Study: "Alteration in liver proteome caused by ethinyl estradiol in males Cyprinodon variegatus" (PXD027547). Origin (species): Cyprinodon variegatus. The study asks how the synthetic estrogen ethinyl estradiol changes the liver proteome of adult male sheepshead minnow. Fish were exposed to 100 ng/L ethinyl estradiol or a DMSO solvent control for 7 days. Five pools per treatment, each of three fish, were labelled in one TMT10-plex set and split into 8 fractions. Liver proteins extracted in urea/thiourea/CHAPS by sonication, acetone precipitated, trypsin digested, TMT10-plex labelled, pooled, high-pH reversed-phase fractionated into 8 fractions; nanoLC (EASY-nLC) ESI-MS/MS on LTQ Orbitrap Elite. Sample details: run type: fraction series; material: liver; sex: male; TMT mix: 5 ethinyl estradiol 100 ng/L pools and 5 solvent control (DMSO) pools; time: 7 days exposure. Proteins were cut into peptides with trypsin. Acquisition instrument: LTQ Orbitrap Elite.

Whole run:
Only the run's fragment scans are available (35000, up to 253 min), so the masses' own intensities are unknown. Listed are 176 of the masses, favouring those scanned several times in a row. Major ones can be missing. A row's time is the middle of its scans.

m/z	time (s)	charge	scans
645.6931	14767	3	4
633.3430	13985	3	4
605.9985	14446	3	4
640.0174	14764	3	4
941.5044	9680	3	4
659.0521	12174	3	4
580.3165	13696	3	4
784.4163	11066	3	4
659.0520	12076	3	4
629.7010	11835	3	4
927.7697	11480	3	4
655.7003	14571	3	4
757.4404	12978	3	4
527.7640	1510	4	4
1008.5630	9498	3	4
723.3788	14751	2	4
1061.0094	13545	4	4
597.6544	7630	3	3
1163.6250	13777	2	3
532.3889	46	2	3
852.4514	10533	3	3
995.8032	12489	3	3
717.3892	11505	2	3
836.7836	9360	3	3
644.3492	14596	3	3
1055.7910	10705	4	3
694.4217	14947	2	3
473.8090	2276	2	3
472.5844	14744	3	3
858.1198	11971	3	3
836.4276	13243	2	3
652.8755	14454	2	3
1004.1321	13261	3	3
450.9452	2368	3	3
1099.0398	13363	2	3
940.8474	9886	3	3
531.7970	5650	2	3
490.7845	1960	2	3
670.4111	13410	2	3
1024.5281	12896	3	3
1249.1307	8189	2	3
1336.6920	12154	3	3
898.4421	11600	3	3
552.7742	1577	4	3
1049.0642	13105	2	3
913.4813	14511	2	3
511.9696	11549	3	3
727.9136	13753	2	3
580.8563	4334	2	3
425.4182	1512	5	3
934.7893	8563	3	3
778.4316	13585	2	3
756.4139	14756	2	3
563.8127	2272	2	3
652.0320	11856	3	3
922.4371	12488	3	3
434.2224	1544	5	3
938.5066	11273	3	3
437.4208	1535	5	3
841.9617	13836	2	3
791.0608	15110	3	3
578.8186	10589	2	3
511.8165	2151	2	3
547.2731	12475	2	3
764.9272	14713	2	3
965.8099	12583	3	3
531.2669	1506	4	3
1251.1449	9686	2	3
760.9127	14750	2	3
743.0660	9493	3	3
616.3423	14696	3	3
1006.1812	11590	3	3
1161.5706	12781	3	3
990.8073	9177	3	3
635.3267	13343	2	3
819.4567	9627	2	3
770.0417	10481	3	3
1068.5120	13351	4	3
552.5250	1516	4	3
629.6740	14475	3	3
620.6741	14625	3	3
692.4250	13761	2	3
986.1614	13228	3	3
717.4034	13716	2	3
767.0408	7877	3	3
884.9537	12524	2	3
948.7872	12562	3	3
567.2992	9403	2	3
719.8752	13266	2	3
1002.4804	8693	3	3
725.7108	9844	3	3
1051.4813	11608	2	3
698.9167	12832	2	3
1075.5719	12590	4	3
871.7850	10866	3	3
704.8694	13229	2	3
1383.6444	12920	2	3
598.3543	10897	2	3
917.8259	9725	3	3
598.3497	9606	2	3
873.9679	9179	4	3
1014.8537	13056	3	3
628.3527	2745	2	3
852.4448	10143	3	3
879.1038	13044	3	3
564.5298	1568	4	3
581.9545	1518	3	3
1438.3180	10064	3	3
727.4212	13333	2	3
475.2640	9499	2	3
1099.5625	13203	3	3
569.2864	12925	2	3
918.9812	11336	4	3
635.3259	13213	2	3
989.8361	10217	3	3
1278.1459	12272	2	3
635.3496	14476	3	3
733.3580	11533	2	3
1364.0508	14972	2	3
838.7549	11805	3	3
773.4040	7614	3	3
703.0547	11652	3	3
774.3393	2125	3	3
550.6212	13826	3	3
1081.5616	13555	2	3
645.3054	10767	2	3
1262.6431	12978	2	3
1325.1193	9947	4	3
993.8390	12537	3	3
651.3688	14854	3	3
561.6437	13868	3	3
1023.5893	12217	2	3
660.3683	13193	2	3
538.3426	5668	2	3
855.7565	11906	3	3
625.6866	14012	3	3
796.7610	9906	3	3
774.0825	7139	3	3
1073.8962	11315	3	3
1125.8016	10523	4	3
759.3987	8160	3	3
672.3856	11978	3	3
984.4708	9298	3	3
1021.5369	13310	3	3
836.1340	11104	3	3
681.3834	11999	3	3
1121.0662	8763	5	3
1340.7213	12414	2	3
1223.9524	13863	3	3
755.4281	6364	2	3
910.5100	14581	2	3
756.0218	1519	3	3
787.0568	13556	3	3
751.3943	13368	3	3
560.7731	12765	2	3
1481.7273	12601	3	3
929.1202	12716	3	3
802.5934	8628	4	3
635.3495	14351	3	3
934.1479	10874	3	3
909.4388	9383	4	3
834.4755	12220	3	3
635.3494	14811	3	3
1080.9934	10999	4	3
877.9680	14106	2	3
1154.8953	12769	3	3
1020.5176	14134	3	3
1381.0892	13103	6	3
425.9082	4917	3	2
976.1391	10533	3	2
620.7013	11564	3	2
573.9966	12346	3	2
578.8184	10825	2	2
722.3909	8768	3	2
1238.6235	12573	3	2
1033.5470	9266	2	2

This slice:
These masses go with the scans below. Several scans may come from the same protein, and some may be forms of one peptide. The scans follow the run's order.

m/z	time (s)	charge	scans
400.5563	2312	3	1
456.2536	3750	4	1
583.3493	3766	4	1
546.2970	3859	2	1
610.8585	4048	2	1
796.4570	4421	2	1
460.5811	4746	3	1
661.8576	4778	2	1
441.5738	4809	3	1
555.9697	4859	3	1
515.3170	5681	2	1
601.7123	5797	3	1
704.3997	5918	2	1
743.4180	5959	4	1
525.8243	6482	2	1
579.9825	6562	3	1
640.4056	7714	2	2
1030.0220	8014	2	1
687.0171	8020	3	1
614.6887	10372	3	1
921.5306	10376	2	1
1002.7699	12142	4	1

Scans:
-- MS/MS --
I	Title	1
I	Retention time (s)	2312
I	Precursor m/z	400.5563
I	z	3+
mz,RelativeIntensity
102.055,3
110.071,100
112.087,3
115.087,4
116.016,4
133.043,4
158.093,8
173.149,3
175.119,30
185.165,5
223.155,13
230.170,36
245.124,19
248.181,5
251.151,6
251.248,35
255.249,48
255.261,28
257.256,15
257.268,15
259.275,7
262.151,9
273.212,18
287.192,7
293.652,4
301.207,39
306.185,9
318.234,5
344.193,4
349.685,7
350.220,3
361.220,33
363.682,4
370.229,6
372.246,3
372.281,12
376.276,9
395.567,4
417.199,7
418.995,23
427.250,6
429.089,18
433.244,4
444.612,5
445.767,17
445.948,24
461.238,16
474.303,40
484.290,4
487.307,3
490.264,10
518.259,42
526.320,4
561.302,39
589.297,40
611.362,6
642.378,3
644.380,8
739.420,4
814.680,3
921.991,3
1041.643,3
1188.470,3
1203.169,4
Peak assignments:
mz,ion
110.071,imm(H)
518.259,b3
474.303,y4
589.297,b4
301.207,b1
561.302,a4
230.170,cleaved tag
361.220,y3
175.119,y1
245.124,y2-NH3
273.212,a1
461.238,b2
223.155,internal HI-CO
490.264,a3
306.185,y5^2
262.151,y2
158.093,y1-NH3
611.362,y5
251.151,internal HI
133.043,imm(C(cam))
433.244,a2
363.682,b5^2
344.193,y3-NH3
739.420,y7
112.087,imm(R-NH3)
350.220,internal HIV
Call: [+229.1629]-AC[+57.0215]GAHIVSR
Confidence: 99%

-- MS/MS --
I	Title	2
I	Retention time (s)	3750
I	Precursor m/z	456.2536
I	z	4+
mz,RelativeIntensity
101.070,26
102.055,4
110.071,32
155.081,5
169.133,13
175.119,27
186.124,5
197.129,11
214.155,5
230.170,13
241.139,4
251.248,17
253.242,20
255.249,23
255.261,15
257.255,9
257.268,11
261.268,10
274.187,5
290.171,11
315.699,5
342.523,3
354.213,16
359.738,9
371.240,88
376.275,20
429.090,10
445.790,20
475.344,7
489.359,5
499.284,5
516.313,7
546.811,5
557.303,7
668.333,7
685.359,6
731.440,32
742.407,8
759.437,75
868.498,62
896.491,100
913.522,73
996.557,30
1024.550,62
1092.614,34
Peak assignments:
mz,ion
896.491,b5
371.240,y3
759.437,b4
868.498,a5
1024.550,b6
731.440,a4
110.071,imm(H)
996.557,a6
175.119,y1
101.070,imm(Q)
354.213,y3-NH3
230.170,cleaved tag
169.133,internal PV-CO
197.129,internal PV
742.407,b4-NH3
516.313,b2-NH3
557.303,y5
668.333,y6-NH3
685.359,y6
274.187,y2
315.699,b3^2
186.124,y3^2
102.055,imm(E)
Call: [+229.1629]-RFPEHQLQADPVR
Confidence: 99%

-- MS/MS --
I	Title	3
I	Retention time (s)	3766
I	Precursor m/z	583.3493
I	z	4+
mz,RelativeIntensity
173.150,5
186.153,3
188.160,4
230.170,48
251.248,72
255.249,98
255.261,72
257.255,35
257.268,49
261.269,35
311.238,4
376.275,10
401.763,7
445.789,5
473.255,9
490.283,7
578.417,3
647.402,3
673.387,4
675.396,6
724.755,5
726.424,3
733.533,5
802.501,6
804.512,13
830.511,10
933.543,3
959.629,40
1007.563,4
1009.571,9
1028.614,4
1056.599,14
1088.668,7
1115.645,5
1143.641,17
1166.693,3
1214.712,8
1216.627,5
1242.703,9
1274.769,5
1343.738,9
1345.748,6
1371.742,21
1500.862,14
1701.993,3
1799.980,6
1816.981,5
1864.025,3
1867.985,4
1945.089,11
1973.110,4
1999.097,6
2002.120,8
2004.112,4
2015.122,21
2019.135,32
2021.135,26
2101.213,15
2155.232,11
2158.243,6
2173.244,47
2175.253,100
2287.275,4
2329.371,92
Peak assignments:
mz,ion
230.170,cleaved tag
959.629,y4
1371.742,b9
1143.641,b7
1056.599,b6
1500.862,y9
830.511,b4
376.275,y1
1242.703,b8
473.255,b3
1214.712,a8
1088.668,y5
1274.769,y7
733.533,y2
1115.645,a7
1028.614,a6
Call: [+229.1629]-GGEK[+229.1629]PESVEPEK[+229.1629]K[+229.1629]
Confidence: 90%

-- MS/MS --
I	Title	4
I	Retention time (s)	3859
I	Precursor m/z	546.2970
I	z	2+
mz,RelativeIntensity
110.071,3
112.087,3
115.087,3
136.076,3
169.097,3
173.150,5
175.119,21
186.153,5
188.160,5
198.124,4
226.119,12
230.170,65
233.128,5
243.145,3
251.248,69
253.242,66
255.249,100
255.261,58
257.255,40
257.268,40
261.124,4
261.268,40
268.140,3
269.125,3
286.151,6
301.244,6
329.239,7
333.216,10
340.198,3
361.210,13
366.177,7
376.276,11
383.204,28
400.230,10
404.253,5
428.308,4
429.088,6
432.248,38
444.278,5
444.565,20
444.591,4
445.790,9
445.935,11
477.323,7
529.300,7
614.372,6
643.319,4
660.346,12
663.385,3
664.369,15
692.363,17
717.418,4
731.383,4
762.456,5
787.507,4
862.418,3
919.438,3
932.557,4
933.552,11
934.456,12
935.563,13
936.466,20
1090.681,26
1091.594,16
Peak assignments:
mz,ion
230.170,cleaved tag
432.248,b2
383.204,y3-NH3
175.119,y1
692.363,b4
664.369,a4
361.210,b1
660.346,y5
400.230,y3
333.216,a1
529.300,b3
286.151,y2-NH3
404.253,a2
731.383,y6
643.319,y5-NH3
136.076,imm(Y)
112.087,imm(R-NH3)
Call: [+229.1629]-MAPYPQR
Confidence: 70%

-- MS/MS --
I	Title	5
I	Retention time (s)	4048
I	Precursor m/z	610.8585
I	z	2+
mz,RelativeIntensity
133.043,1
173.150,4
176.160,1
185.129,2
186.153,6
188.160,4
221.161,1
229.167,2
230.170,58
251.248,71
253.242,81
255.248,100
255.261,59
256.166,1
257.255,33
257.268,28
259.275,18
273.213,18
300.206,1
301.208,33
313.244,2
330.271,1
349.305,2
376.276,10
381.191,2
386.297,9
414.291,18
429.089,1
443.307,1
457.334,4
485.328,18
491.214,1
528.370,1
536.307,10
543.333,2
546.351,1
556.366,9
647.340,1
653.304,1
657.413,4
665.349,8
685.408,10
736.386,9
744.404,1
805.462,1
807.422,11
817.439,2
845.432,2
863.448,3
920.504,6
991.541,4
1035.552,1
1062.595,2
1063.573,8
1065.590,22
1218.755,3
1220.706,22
Peak assignments:
mz,ion
230.170,cleaved tag
301.208,b1
1220.706,p
414.291,b2
485.328,b3
273.213,a1
807.422,y5
685.408,b5
536.307,y2
376.276,y1
736.386,y4
556.366,b4
386.297,a2
665.349,y3
920.504,y6
657.413,a5
457.334,a3
845.432,b6
817.439,a6
647.340,y3-H2O
528.370,a4
133.043,imm(C(cam))
256.166,internal LAA
Call: [+229.1629]-ALAAEC[+57.0215]K[+229.1629]
Confidence: 99%

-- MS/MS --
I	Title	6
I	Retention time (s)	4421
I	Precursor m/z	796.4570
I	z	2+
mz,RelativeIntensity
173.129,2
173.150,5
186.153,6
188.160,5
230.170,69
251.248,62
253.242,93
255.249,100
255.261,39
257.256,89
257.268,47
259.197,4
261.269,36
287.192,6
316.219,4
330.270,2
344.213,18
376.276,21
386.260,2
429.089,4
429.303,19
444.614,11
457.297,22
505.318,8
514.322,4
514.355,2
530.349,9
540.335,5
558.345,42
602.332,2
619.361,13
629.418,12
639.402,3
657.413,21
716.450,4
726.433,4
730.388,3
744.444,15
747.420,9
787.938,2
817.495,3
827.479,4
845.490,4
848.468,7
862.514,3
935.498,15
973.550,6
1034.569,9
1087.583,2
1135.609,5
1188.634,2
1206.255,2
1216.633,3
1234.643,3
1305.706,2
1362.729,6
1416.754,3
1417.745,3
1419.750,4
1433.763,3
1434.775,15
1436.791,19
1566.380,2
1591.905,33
Peak assignments:
mz,ion
230.170,cleaved tag
558.345,b4
1591.905,p
457.297,b3
376.276,y1
657.413,b5
429.303,a3
344.213,b2
935.498,y6
744.444,b6
619.361,y3
629.418,a5
530.349,a4
1034.569,y7
747.420,y4
505.318,y2
848.468,y5
287.192,b1
973.550,b8
1135.609,y8
540.335,b4-H2O
316.219,a2
259.197,a1
726.433,b6-H2O
827.479,b7-H2O
845.490,b7
716.450,a6
817.495,a7
1216.633,b10
730.388,y4-NH3
639.402,b5-H2O
1087.583,b9
602.332,y3-NH3
1188.634,a10
787.938,p-NH3^2
Call: [+229.1629]-GGLTVSTQNEK[+229.1629]
Confidence: 99%

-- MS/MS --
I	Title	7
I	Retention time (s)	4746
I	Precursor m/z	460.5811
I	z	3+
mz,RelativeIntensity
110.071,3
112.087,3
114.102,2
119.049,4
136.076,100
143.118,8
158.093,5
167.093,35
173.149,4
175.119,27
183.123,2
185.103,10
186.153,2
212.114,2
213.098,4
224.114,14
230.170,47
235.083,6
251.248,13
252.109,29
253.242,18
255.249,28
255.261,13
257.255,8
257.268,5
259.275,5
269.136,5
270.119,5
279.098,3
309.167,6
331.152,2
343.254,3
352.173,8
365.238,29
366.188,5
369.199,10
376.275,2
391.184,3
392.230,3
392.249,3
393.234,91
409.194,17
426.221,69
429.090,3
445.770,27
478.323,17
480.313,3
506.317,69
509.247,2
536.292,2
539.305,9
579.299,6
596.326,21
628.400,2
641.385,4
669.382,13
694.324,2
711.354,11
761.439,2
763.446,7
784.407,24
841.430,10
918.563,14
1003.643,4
Peak assignments:
mz,ion
136.076,imm(Y)
393.234,b1
506.317,b2
426.221,y3
230.170,cleaved tag
252.109,internal GH[+57.0215]
365.238,a1
175.119,y1
784.407,b4
596.326,y5
478.323,a2
409.194,y3-NH3
224.114,internal GH[+57.0215]-CO
669.382,b3
711.354,y6
185.103,y2^2
369.199,y2
841.430,b5
539.305,y4
352.173,y2-NH3
579.299,y5-NH3
158.093,y1-NH3
641.385,a3
279.098,internal YD
110.071,imm(H)
112.087,imm(R-NH3)
694.324,y6-NH3
Call: [+229.1629]-YLYDGIGH[+57.0215]R
Confidence: 90%

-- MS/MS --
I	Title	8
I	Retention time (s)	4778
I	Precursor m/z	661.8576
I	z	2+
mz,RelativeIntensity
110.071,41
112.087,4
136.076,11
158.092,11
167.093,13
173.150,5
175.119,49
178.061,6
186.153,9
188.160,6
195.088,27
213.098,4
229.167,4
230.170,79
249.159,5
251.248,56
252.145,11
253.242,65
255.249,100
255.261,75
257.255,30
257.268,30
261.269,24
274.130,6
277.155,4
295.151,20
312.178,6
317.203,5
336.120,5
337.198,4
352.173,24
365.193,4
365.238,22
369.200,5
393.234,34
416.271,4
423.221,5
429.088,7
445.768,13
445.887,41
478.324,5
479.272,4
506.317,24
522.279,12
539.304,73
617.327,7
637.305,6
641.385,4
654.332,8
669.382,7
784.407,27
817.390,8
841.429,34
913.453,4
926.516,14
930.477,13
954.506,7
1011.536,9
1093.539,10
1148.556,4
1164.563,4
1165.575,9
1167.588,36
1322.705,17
Relative to scan 7, the neutral mass is about 57.02 Da lighter. Recurring here: that scan's b1, b2, b3, b4, b5 and y1. Moved by the same mass: that scan's y2 to 312.178, y3 to 369.200, y5 to 539.304, y6 to 654.332.
Peak assignments:
mz,ion
230.170,cleaved tag
539.304,y5
175.119,y1
110.071,imm(H)
841.429,b5
393.234,b1
784.407,b4
352.173,y3-NH3
506.317,b2
365.238,a1
295.151,y2-NH3
1322.705,p
926.516,a6
930.477,y8
522.279,y5-NH3
158.092,y1-NH3
136.076,imm(Y)
1011.536,b7
817.390,y7
654.332,y6
954.506,b6
669.382,b3
312.178,y2
637.305,y6-NH3
336.120,internal YDG
478.324,a2
369.200,y3
112.087,imm(R-NH3)
365.193,internal GIGH
641.385,a3
913.453,y8-NH3
Call: [+229.1629]-YLYDGIGHR
Confidence: 99%

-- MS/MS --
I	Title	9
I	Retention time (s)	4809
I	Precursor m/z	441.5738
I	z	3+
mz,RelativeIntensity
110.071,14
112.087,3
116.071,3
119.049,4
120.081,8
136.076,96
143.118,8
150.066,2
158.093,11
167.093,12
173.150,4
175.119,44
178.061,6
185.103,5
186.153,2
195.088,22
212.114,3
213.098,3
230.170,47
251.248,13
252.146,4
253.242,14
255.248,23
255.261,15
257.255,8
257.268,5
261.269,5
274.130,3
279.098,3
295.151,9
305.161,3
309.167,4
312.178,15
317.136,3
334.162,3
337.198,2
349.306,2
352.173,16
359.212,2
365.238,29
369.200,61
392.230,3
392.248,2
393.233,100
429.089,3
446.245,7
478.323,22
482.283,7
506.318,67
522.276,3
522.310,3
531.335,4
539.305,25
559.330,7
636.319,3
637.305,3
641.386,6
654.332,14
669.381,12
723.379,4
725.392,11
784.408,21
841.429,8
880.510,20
Same neutral mass as scan 8, in a different charge state. The peaks in common include scan 8's b3, b4, b5, y1, y2, y3, y5 and y6.
Peak assignments:
mz,ion
393.233,b1
136.076,imm(Y)
506.318,b2
369.200,y3
230.170,cleaved tag
175.119,y1
365.238,a1
539.305,y5
478.323,a2
195.088,internal GH
784.408,b4
352.173,y3-NH3
312.178,y2
110.071,imm(H)
654.332,y6
669.381,b3
167.093,internal GH-CO
158.093,y1-NH3
295.151,y2-NH3
841.429,b5
482.283,y4
641.386,a3
185.103,y3^2
522.276,y5-NH3
636.319,y6-H2O
279.098,internal YD
637.305,y6-NH3
112.087,imm(R-NH3)
Call: [+229.1629]-YLYDGIGHR
Confidence: 99%

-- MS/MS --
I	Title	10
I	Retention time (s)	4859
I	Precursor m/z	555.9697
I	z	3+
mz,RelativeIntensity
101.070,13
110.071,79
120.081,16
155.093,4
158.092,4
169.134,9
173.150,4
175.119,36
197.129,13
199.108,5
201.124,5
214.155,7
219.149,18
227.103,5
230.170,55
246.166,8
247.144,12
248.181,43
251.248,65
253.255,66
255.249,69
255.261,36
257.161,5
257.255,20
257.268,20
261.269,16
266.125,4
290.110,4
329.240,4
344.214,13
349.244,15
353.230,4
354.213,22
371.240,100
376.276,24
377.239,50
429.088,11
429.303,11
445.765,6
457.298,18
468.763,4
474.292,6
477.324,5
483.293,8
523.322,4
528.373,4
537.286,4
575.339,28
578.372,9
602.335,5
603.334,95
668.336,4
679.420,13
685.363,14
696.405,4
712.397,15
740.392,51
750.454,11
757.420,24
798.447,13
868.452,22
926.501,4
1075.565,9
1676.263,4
Compared with scan 2, this peptide measures about 156.10 Da lighter. Shared peaks include that scan's y1, y3 and y6. Shifted by that mass: that scan's b4 to 603.334 (b3 here), b5 to 740.392 (b4 here), b6 to 868.452 (b5 here).
Peak assignments:
mz,ion
371.240,y3
603.334,b3
110.071,imm(H)
230.170,cleaved tag
740.392,b4
377.239,b1
175.119,y1
575.339,a3
868.452,b5
354.213,y3-NH3
120.081,imm(F)
712.397,a4
349.244,a1
685.363,y6
197.129,internal PV
798.447,y7
101.070,imm(Q)
169.134,internal PV-CO
474.292,b2
257.161,y2-NH3
199.108,internal PE-CO
227.103,internal PE
668.336,y6-NH3
266.125,internal HQ
158.092,y1-NH3
353.230,y3-H2O
926.501,y8
Call: [+229.1629]-FPEHQLQADPVR
Confidence: 99%

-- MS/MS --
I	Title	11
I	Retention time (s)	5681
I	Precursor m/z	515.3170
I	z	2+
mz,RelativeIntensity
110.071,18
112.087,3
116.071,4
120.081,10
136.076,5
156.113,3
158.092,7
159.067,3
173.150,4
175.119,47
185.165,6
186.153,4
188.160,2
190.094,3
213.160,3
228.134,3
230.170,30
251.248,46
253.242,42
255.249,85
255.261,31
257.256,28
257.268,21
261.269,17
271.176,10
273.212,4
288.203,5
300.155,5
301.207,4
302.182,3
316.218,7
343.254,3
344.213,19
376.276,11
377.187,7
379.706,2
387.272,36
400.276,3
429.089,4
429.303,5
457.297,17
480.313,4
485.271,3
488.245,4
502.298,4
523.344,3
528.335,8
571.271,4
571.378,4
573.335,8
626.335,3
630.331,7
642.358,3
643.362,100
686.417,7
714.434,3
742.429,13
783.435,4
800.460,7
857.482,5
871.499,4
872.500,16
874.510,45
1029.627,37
Peak assignments:
mz,ion
643.362,b4
175.119,y1
1029.627,p
387.272,y3
230.170,cleaved tag
344.213,b1
457.297,b2
742.429,b5
271.176,y2-NH3
573.335,y5
528.335,b3
158.092,y1-NH3
686.417,y6
316.218,a1
429.303,a2
288.203,y2
300.155,internal IAD
502.298,y4
112.087,imm(R-NH3)
485.271,y4-NH3
626.335,b4-NH3
714.434,a5
Call: [+229.1629]-NIADVIR
Confidence: 99%

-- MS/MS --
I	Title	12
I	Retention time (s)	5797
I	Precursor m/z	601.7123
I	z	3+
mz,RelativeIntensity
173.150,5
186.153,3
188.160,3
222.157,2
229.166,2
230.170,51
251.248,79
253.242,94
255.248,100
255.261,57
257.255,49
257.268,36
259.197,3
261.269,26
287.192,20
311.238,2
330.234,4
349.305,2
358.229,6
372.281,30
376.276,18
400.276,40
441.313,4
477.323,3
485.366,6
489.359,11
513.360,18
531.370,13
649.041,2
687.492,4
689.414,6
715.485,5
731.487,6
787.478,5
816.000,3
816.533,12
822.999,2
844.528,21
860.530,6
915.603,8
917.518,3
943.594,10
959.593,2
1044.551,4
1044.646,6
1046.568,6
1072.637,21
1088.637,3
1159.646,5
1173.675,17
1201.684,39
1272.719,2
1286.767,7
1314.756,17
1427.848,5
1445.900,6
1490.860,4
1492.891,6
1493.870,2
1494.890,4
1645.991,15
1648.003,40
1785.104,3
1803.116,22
Peak assignments:
mz,ion
230.170,cleaved tag
1201.684,b6
1803.116,p
844.528,b3
1072.637,b5
376.276,y1
1314.756,b7
816.533,a3
489.359,y2
943.594,b4
915.603,a4
1286.767,a7
1445.900,y8
731.487,y4
1044.646,a5
860.530,y5
358.229,b1
1427.848,b8
715.485,b2
687.492,a2
330.234,a1
1088.637,y7
959.593,y6
Call: [+229.1629]-QK[+229.1629]EVEELIK[+229.1629]
Confidence: 99%

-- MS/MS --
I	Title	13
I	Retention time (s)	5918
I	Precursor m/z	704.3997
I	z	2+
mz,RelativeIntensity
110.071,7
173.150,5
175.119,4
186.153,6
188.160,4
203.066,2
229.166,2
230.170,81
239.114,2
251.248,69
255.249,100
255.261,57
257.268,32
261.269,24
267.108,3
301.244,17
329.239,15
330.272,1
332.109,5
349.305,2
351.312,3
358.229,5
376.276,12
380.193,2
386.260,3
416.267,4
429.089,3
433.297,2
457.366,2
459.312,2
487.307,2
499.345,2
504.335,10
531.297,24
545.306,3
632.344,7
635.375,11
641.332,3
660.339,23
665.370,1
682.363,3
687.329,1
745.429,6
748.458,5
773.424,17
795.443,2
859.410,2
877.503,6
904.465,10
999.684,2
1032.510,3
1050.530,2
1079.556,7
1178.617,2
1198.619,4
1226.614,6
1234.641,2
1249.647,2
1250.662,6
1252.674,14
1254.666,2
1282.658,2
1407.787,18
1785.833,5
Peak assignments:
mz,ion
230.170,cleaved tag
531.297,b3
660.339,b4
1407.787,p
773.424,b5
301.244,a1
329.239,b1
376.276,y1
635.375,y3
904.465,b6
504.335,y2
632.344,a4
1079.556,y7
745.429,a5
877.503,y5
748.458,y4
332.109,internal SDE
416.267,b2
487.307,y2-NH3
Call: [+229.1629]-VSDELMQK[+229.1629]
Confidence: 99%

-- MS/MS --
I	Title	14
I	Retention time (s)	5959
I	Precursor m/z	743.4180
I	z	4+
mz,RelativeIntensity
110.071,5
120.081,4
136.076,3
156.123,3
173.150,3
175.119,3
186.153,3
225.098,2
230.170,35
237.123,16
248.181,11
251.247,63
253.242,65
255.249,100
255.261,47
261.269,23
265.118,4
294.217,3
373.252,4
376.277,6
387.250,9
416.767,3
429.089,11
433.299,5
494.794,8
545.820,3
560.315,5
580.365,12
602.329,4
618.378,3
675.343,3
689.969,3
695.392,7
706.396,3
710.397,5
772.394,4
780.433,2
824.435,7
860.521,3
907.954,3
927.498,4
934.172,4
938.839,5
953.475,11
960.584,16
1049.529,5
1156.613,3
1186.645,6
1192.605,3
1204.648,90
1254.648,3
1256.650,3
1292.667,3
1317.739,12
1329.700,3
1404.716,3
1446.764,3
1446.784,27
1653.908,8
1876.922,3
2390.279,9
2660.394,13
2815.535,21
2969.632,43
Peak assignments:
mz,ion
1204.648,b7
230.170,cleaved tag
1446.784,b9
580.365,y3
1317.739,b8
953.475,y6
387.250,b3^2
494.794,b5^2
1653.908,y10
695.392,y4
824.435,y5
376.277,y1
1186.645,b7-H2O
433.299,y2
120.081,imm(F)
1192.605,y17^2
294.217,b1^2
706.396,y8^2
860.521,b4
780.433,b10^2
Call: [+229.1629]-K[+229.1629]GESQTDIEITK[+229.1629]EEDFGK[+229.1629]
Confidence: 99%

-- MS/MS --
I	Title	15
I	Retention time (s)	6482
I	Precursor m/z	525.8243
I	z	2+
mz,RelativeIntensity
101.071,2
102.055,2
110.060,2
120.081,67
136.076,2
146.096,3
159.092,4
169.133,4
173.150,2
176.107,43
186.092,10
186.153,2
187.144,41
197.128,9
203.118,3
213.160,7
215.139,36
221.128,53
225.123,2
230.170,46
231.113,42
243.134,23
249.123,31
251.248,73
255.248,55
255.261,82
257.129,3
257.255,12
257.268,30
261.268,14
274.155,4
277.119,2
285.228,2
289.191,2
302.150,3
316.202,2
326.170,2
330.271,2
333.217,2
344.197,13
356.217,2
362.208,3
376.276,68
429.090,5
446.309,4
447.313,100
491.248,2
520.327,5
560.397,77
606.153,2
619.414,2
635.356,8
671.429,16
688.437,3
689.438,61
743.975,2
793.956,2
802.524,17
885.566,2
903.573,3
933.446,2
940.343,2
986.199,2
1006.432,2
Peak assignments:
mz,ion
447.313,y2
560.397,y3
376.276,y1
120.081,imm(F)
689.438,y4
221.128,a2
230.170,cleaved tag
231.113,b2-H2O
187.144,internal TI-CO
215.139,internal TI
249.123,b2
243.134,internal IE
802.524,y5
671.429,y4-H2O
344.197,b3-H2O
197.128,internal TI-H2O
903.573,y6
362.208,b3
356.217,internal IEL
225.123,internal IE-H2O
885.566,y6-H2O
102.055,imm(E)
491.248,b4
Call: FTIELAK[+229.1629]
Confidence: 99%

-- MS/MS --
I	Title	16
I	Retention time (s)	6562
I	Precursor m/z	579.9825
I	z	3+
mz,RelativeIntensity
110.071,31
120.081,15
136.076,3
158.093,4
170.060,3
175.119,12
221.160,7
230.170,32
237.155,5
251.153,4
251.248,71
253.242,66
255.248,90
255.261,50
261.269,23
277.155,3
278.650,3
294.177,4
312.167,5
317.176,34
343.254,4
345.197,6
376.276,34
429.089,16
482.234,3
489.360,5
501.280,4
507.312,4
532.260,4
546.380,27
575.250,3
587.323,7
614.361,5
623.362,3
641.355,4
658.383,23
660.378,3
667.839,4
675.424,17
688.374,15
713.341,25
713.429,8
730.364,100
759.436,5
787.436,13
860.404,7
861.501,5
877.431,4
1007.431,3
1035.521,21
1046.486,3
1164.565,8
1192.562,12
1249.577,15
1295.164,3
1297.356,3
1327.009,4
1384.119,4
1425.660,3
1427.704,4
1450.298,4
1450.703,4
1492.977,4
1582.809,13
Peak assignments:
mz,ion
730.364,b4
376.276,y1
230.170,cleaved tag
546.380,y3
713.341,b4-NH3
675.424,y4
120.081,imm(F)
688.374,y9-H2O^2
1249.577,b8
1192.562,b7
1164.565,a7
860.404,b5-NH3
345.197,b1
489.360,y2
861.501,y5
251.153,b2^2
877.431,b5
532.260,b6^2
1046.486,b6-NH3
Call: [+229.1629]-DRNDFWEGIK[+229.1629]
Confidence: 99%
Looks chimeric with: [+229.1629]-LDETVHVVIATPGR, charge 3, m/z 579.34; its peaks: y1 175.119, y5 501.280, b3 587.323, y6 614.361, y7 713.429, b5 787.436

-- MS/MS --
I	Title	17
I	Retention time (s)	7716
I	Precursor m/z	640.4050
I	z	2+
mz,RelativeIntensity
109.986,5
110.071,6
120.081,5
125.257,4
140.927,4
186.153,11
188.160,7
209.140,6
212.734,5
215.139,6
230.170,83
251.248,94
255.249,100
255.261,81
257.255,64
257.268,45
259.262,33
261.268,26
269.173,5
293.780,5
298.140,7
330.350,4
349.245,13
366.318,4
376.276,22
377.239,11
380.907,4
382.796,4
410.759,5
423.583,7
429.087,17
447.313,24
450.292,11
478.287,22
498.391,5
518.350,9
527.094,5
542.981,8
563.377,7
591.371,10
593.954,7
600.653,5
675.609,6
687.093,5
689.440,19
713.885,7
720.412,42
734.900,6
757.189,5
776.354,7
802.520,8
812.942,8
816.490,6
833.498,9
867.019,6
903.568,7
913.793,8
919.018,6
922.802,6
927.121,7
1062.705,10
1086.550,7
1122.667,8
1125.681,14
Relative to scan 15, the neutral mass is about 229.16 Da heavier. Shared peaks include that scan's y1, y2, y4, y5 and y6. Moved by the same mass: scan 15's b2 to 478.287, b3 to 591.371, b4 to 720.412.
Peak assignments:
mz,ion
230.170,cleaved tag
720.412,b4
447.313,y2
376.276,y1
478.287,b2
689.440,y4
349.245,a1
377.239,b1
450.292,a2
591.371,b3
833.498,b5
802.520,y5
903.568,y6
563.377,a3
120.081,imm(F)
Call: [+229.1629]-FTIELAK[+229.1629]
Confidence: 98%

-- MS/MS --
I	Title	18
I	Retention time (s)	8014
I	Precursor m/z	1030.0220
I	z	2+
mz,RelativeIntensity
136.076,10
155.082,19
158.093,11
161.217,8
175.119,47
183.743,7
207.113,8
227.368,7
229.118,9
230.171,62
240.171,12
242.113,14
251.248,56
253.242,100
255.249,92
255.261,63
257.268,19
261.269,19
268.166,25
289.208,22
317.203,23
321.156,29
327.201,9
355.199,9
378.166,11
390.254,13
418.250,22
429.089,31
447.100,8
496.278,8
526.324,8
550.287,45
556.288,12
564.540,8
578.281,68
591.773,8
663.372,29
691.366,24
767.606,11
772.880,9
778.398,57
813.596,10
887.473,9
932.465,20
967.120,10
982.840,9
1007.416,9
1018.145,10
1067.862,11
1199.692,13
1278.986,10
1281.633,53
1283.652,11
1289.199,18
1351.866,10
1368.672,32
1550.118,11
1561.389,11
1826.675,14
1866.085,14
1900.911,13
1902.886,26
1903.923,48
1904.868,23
Peak assignments:
mz,ion
578.281,b3
230.171,cleaved tag
778.398,b5
1281.633,y11
175.119,y1
550.287,a3
1368.672,y12
663.372,a4
321.156,y2-NH3
268.166,internal PGI
691.366,b4
317.203,b1
418.250,b2
289.208,a1
932.465,b7
242.113,internal SPG
390.254,a2
556.288,y4
158.093,y1-NH3
378.166,internal TEF
136.076,imm(Y)
355.199,internal ISPG
496.278,internal PGIVE
Call: [+229.1629]-STC[+57.0215]ISPGIVETEFAYR
Confidence: 99%

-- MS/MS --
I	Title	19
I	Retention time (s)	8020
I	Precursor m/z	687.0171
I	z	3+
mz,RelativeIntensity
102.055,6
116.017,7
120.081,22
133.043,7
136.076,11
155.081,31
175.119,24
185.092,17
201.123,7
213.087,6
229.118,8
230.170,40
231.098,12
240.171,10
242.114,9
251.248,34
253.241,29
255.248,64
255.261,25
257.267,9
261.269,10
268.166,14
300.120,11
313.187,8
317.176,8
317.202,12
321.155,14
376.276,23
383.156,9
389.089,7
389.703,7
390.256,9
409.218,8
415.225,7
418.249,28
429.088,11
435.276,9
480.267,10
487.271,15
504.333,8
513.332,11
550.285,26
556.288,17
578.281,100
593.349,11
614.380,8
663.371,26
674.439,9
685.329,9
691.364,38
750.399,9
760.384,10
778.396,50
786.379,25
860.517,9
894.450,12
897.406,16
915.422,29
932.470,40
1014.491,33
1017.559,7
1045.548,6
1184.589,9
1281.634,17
The same neutral mass as scan 18, at another charge and at about the same time. The peaks in common include scan 18's b1, b2, b3, b4, b5, b7, y1 and y4.
Peak assignments:
mz,ion
578.281,b3
778.396,b5
230.170,cleaved tag
932.470,b7
691.364,b4
1014.491,y8
155.081,internal PG
915.422,y7
418.249,b2
550.285,a3
663.371,a4
786.379,y6
175.119,y1
120.081,imm(F)
185.092,internal SP
556.288,y4
897.406,y7-H2O
321.155,y2-NH3
268.166,internal PGI
231.098,internal ET
317.202,b1
136.076,imm(Y)
760.384,b5-H2O
750.399,a5
1184.589,y10
685.329,y5
242.114,internal SPG
390.256,a2
409.218,y3
229.118,internal VE
201.123,internal IS
1017.559,a8
133.043,imm(C(cam))
1045.548,b8
102.055,imm(E)
213.087,internal ET-H2O
Call: [+229.1629]-STC[+57.0215]ISPGIVETEFAYR
Confidence: 99%

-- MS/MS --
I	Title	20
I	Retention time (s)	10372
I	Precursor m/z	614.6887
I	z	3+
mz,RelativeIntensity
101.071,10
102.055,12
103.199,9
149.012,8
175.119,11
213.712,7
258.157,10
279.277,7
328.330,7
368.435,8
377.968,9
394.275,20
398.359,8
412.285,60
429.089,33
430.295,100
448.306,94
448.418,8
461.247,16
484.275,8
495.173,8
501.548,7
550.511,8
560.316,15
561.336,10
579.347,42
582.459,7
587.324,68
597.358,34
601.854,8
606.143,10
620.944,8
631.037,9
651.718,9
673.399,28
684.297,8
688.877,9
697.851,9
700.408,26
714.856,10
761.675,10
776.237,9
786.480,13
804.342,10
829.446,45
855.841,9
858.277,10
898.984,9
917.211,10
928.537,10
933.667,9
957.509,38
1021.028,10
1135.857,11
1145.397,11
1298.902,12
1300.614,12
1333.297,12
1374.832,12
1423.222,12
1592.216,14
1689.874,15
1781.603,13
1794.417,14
Peak assignments:
mz,ion
587.324,b3
829.446,b5
957.509,b6
673.399,y7
700.408,b4
461.247,y5
560.316,y6
786.480,y8
102.055,imm(E)
175.119,y1
258.157,y2-H2O
101.071,imm(Q)
Call: [+229.1629]-LEDLEQVILVGGATR
Confidence: 99%

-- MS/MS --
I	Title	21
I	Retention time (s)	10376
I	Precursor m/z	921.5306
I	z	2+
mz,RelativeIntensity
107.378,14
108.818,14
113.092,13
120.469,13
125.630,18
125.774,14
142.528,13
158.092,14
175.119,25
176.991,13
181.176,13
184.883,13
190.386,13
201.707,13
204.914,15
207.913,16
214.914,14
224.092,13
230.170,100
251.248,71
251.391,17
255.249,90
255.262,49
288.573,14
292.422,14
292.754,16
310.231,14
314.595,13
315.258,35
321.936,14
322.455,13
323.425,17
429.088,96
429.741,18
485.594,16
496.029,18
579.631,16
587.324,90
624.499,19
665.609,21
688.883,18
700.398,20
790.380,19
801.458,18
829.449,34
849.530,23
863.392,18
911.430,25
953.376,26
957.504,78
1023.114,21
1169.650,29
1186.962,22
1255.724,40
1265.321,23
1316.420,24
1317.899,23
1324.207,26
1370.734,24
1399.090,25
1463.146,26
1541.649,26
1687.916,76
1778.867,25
Same neutral mass as scan 20, in a different charge state and at about the same time. The peaks in common include scan 20's b3, b4, b5, b6 and y1.
Peak assignments:
mz,ion
230.170,cleaved tag
587.324,b3
957.504,b6
1255.724,y12
315.258,a1
829.449,b5
1169.650,b8
175.119,y1
1370.734,y13
700.398,b4
158.092,y1-NH3
Call: [+229.1629]-LEDLEQVILVGGATR
Confidence: 90%

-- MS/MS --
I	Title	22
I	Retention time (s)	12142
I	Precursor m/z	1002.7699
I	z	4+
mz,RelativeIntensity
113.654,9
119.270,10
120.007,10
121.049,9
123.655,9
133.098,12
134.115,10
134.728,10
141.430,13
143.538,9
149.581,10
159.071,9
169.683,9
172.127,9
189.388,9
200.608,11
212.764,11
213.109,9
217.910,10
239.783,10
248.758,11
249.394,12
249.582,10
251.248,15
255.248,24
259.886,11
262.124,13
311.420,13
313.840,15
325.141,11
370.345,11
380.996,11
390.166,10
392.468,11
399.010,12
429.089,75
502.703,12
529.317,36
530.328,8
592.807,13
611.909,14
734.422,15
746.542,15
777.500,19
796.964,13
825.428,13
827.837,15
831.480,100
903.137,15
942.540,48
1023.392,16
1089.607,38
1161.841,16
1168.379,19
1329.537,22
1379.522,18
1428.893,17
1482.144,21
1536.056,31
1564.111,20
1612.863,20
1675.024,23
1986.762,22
Peak assignments:
mz,ion
831.480,y6
942.540,b8
1089.607,b9
529.317,b3
734.422,y5
390.166,internal PYE
Call: [+229.1629]-LAN[+0.9840]GSIVGFPNSTPYEGSILEADC[+57.0215]DILIPAASEK[+229.1629]
Confidence: 60%

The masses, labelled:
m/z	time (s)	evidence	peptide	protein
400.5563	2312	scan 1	[+229.1629]-AC[+57.0215]GAHIVSR	T-complex protein 1 subunit gamma (A0A3Q2DJW8)
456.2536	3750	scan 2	[+229.1629]-RFPEHQLQADPVR	Hypoxia up-regulated protein 1 (A0A3Q2FCG5)
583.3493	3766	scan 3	[+229.1629]-GGEK[+229.1629]PESVEPEK[+229.1629]K[+229.1629]	Hypoxia up-regulated protein 1 (A0A3Q2FCG5)
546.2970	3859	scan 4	[+229.1629]-MAPYPQR (uncertain)	Hypoxia up-regulated protein 1 (A0A3Q2FCG5), if the peptide is right
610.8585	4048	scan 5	[+229.1629]-ALAAEC[+57.0215]K[+229.1629]	Dehydrogenase/reductase SDR family member 11 (A0A3Q2D9Y8)
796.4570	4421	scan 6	[+229.1629]-GGLTVSTQNEK[+229.1629]	Ependymin-like (A0A3Q2CNJ9)
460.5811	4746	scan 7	[+229.1629]-YLYDGIGH[+57.0215]R	Ependymin-like (A0A3Q2CNJ9)
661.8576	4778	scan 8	[+229.1629]-YLYDGIGHR	Ependymin-like (A0A3Q2CNJ9)
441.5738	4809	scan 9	[+229.1629]-YLYDGIGHR	Ependymin-like (A0A3Q2CNJ9)
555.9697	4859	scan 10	[+229.1629]-FPEHQLQADPVR	Hypoxia up-regulated protein 1 (A0A3Q2FCG5)
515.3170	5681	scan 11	[+229.1629]-NIADVIR	T-complex protein 1 subunit gamma (A0A3Q2DJW8)
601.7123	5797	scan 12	[+229.1629]-QK[+229.1629]EVEELIK[+229.1629]	Proteasome subunit alpha type (A0A3Q2GBR2)
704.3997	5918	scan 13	[+229.1629]-VSDELMQK[+229.1629]	26S proteasome non-ATPase regulatory subunit 3 (A0A3Q2G0T1)
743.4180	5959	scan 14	[+229.1629]-K[+229.1629]GESQTDIEITK[+229.1629]EEDFGK[+229.1629]	T-complex protein 1 subunit gamma (A0A3Q2DJW8)
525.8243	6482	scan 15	FTIELAK[+229.1629]	Glutamate dehydrogenase (A0A3Q2DRA7)
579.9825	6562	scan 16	[+229.1629]-DRNDFWEGIK[+229.1629]	WD repeat-containing protein 44 (A0A3Q2CWM7)
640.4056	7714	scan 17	[+229.1629]-FTIELAK[+229.1629]	Glutamate dehydrogenase (A0A3Q2DRA7)
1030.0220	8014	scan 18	[+229.1629]-STC[+57.0215]ISPGIVETEFAYR	Dehydrogenase/reductase SDR family member 11 (A0A3Q2D9Y8)
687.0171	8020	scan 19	[+229.1629]-STC[+57.0215]ISPGIVETEFAYR	Dehydrogenase/reductase SDR family member 11 (A0A3Q2D9Y8)
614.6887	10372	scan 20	[+229.1629]-LEDLEQVILVGGATR	Hypoxia up-regulated protein 1 (A0A3Q2FCG5)
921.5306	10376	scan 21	[+229.1629]-LEDLEQVILVGGATR	Hypoxia up-regulated protein 1 (A0A3Q2FCG5)
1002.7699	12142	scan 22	[+229.1629]-LAN[+0.9840]GSIVGFPNSTPYEGSILEADC[+57.0215]DILIPAASEK[+229.1629] (uncertain)	Glutamate dehydrogenase (A0A3Q2DRA7), if the peptide is right

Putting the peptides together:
- Scans 1, 11 and 14: 3 peptides of T-complex protein 1 subunit gamma (A0A3Q2DJW8). These scans cover residues 31-37, 248-265 and 325-333 of its 540 residues.
- Scans 2, 3, 10, 20 and 21: 4 peptides of Hypoxia up-regulated protein 1 (A0A3Q2FCG5). These scans cover residues 117-129, 351-365 and 614-626 of its 952 residues. Scan 4 may belong here too.
- Scans 5, 18 and 19: 2 peptides of Dehydrogenase/reductase SDR family member 11 (A0A3Q2D9Y8). These scans cover residues 45-51 and 188-203 of its 255 residues.
- Scans 6, 7, 8 and 9: 2 peptides of Ependymin-like (A0A3Q2CNJ9). These scans cover residues 30-40 and 47-55 of its 214 residues.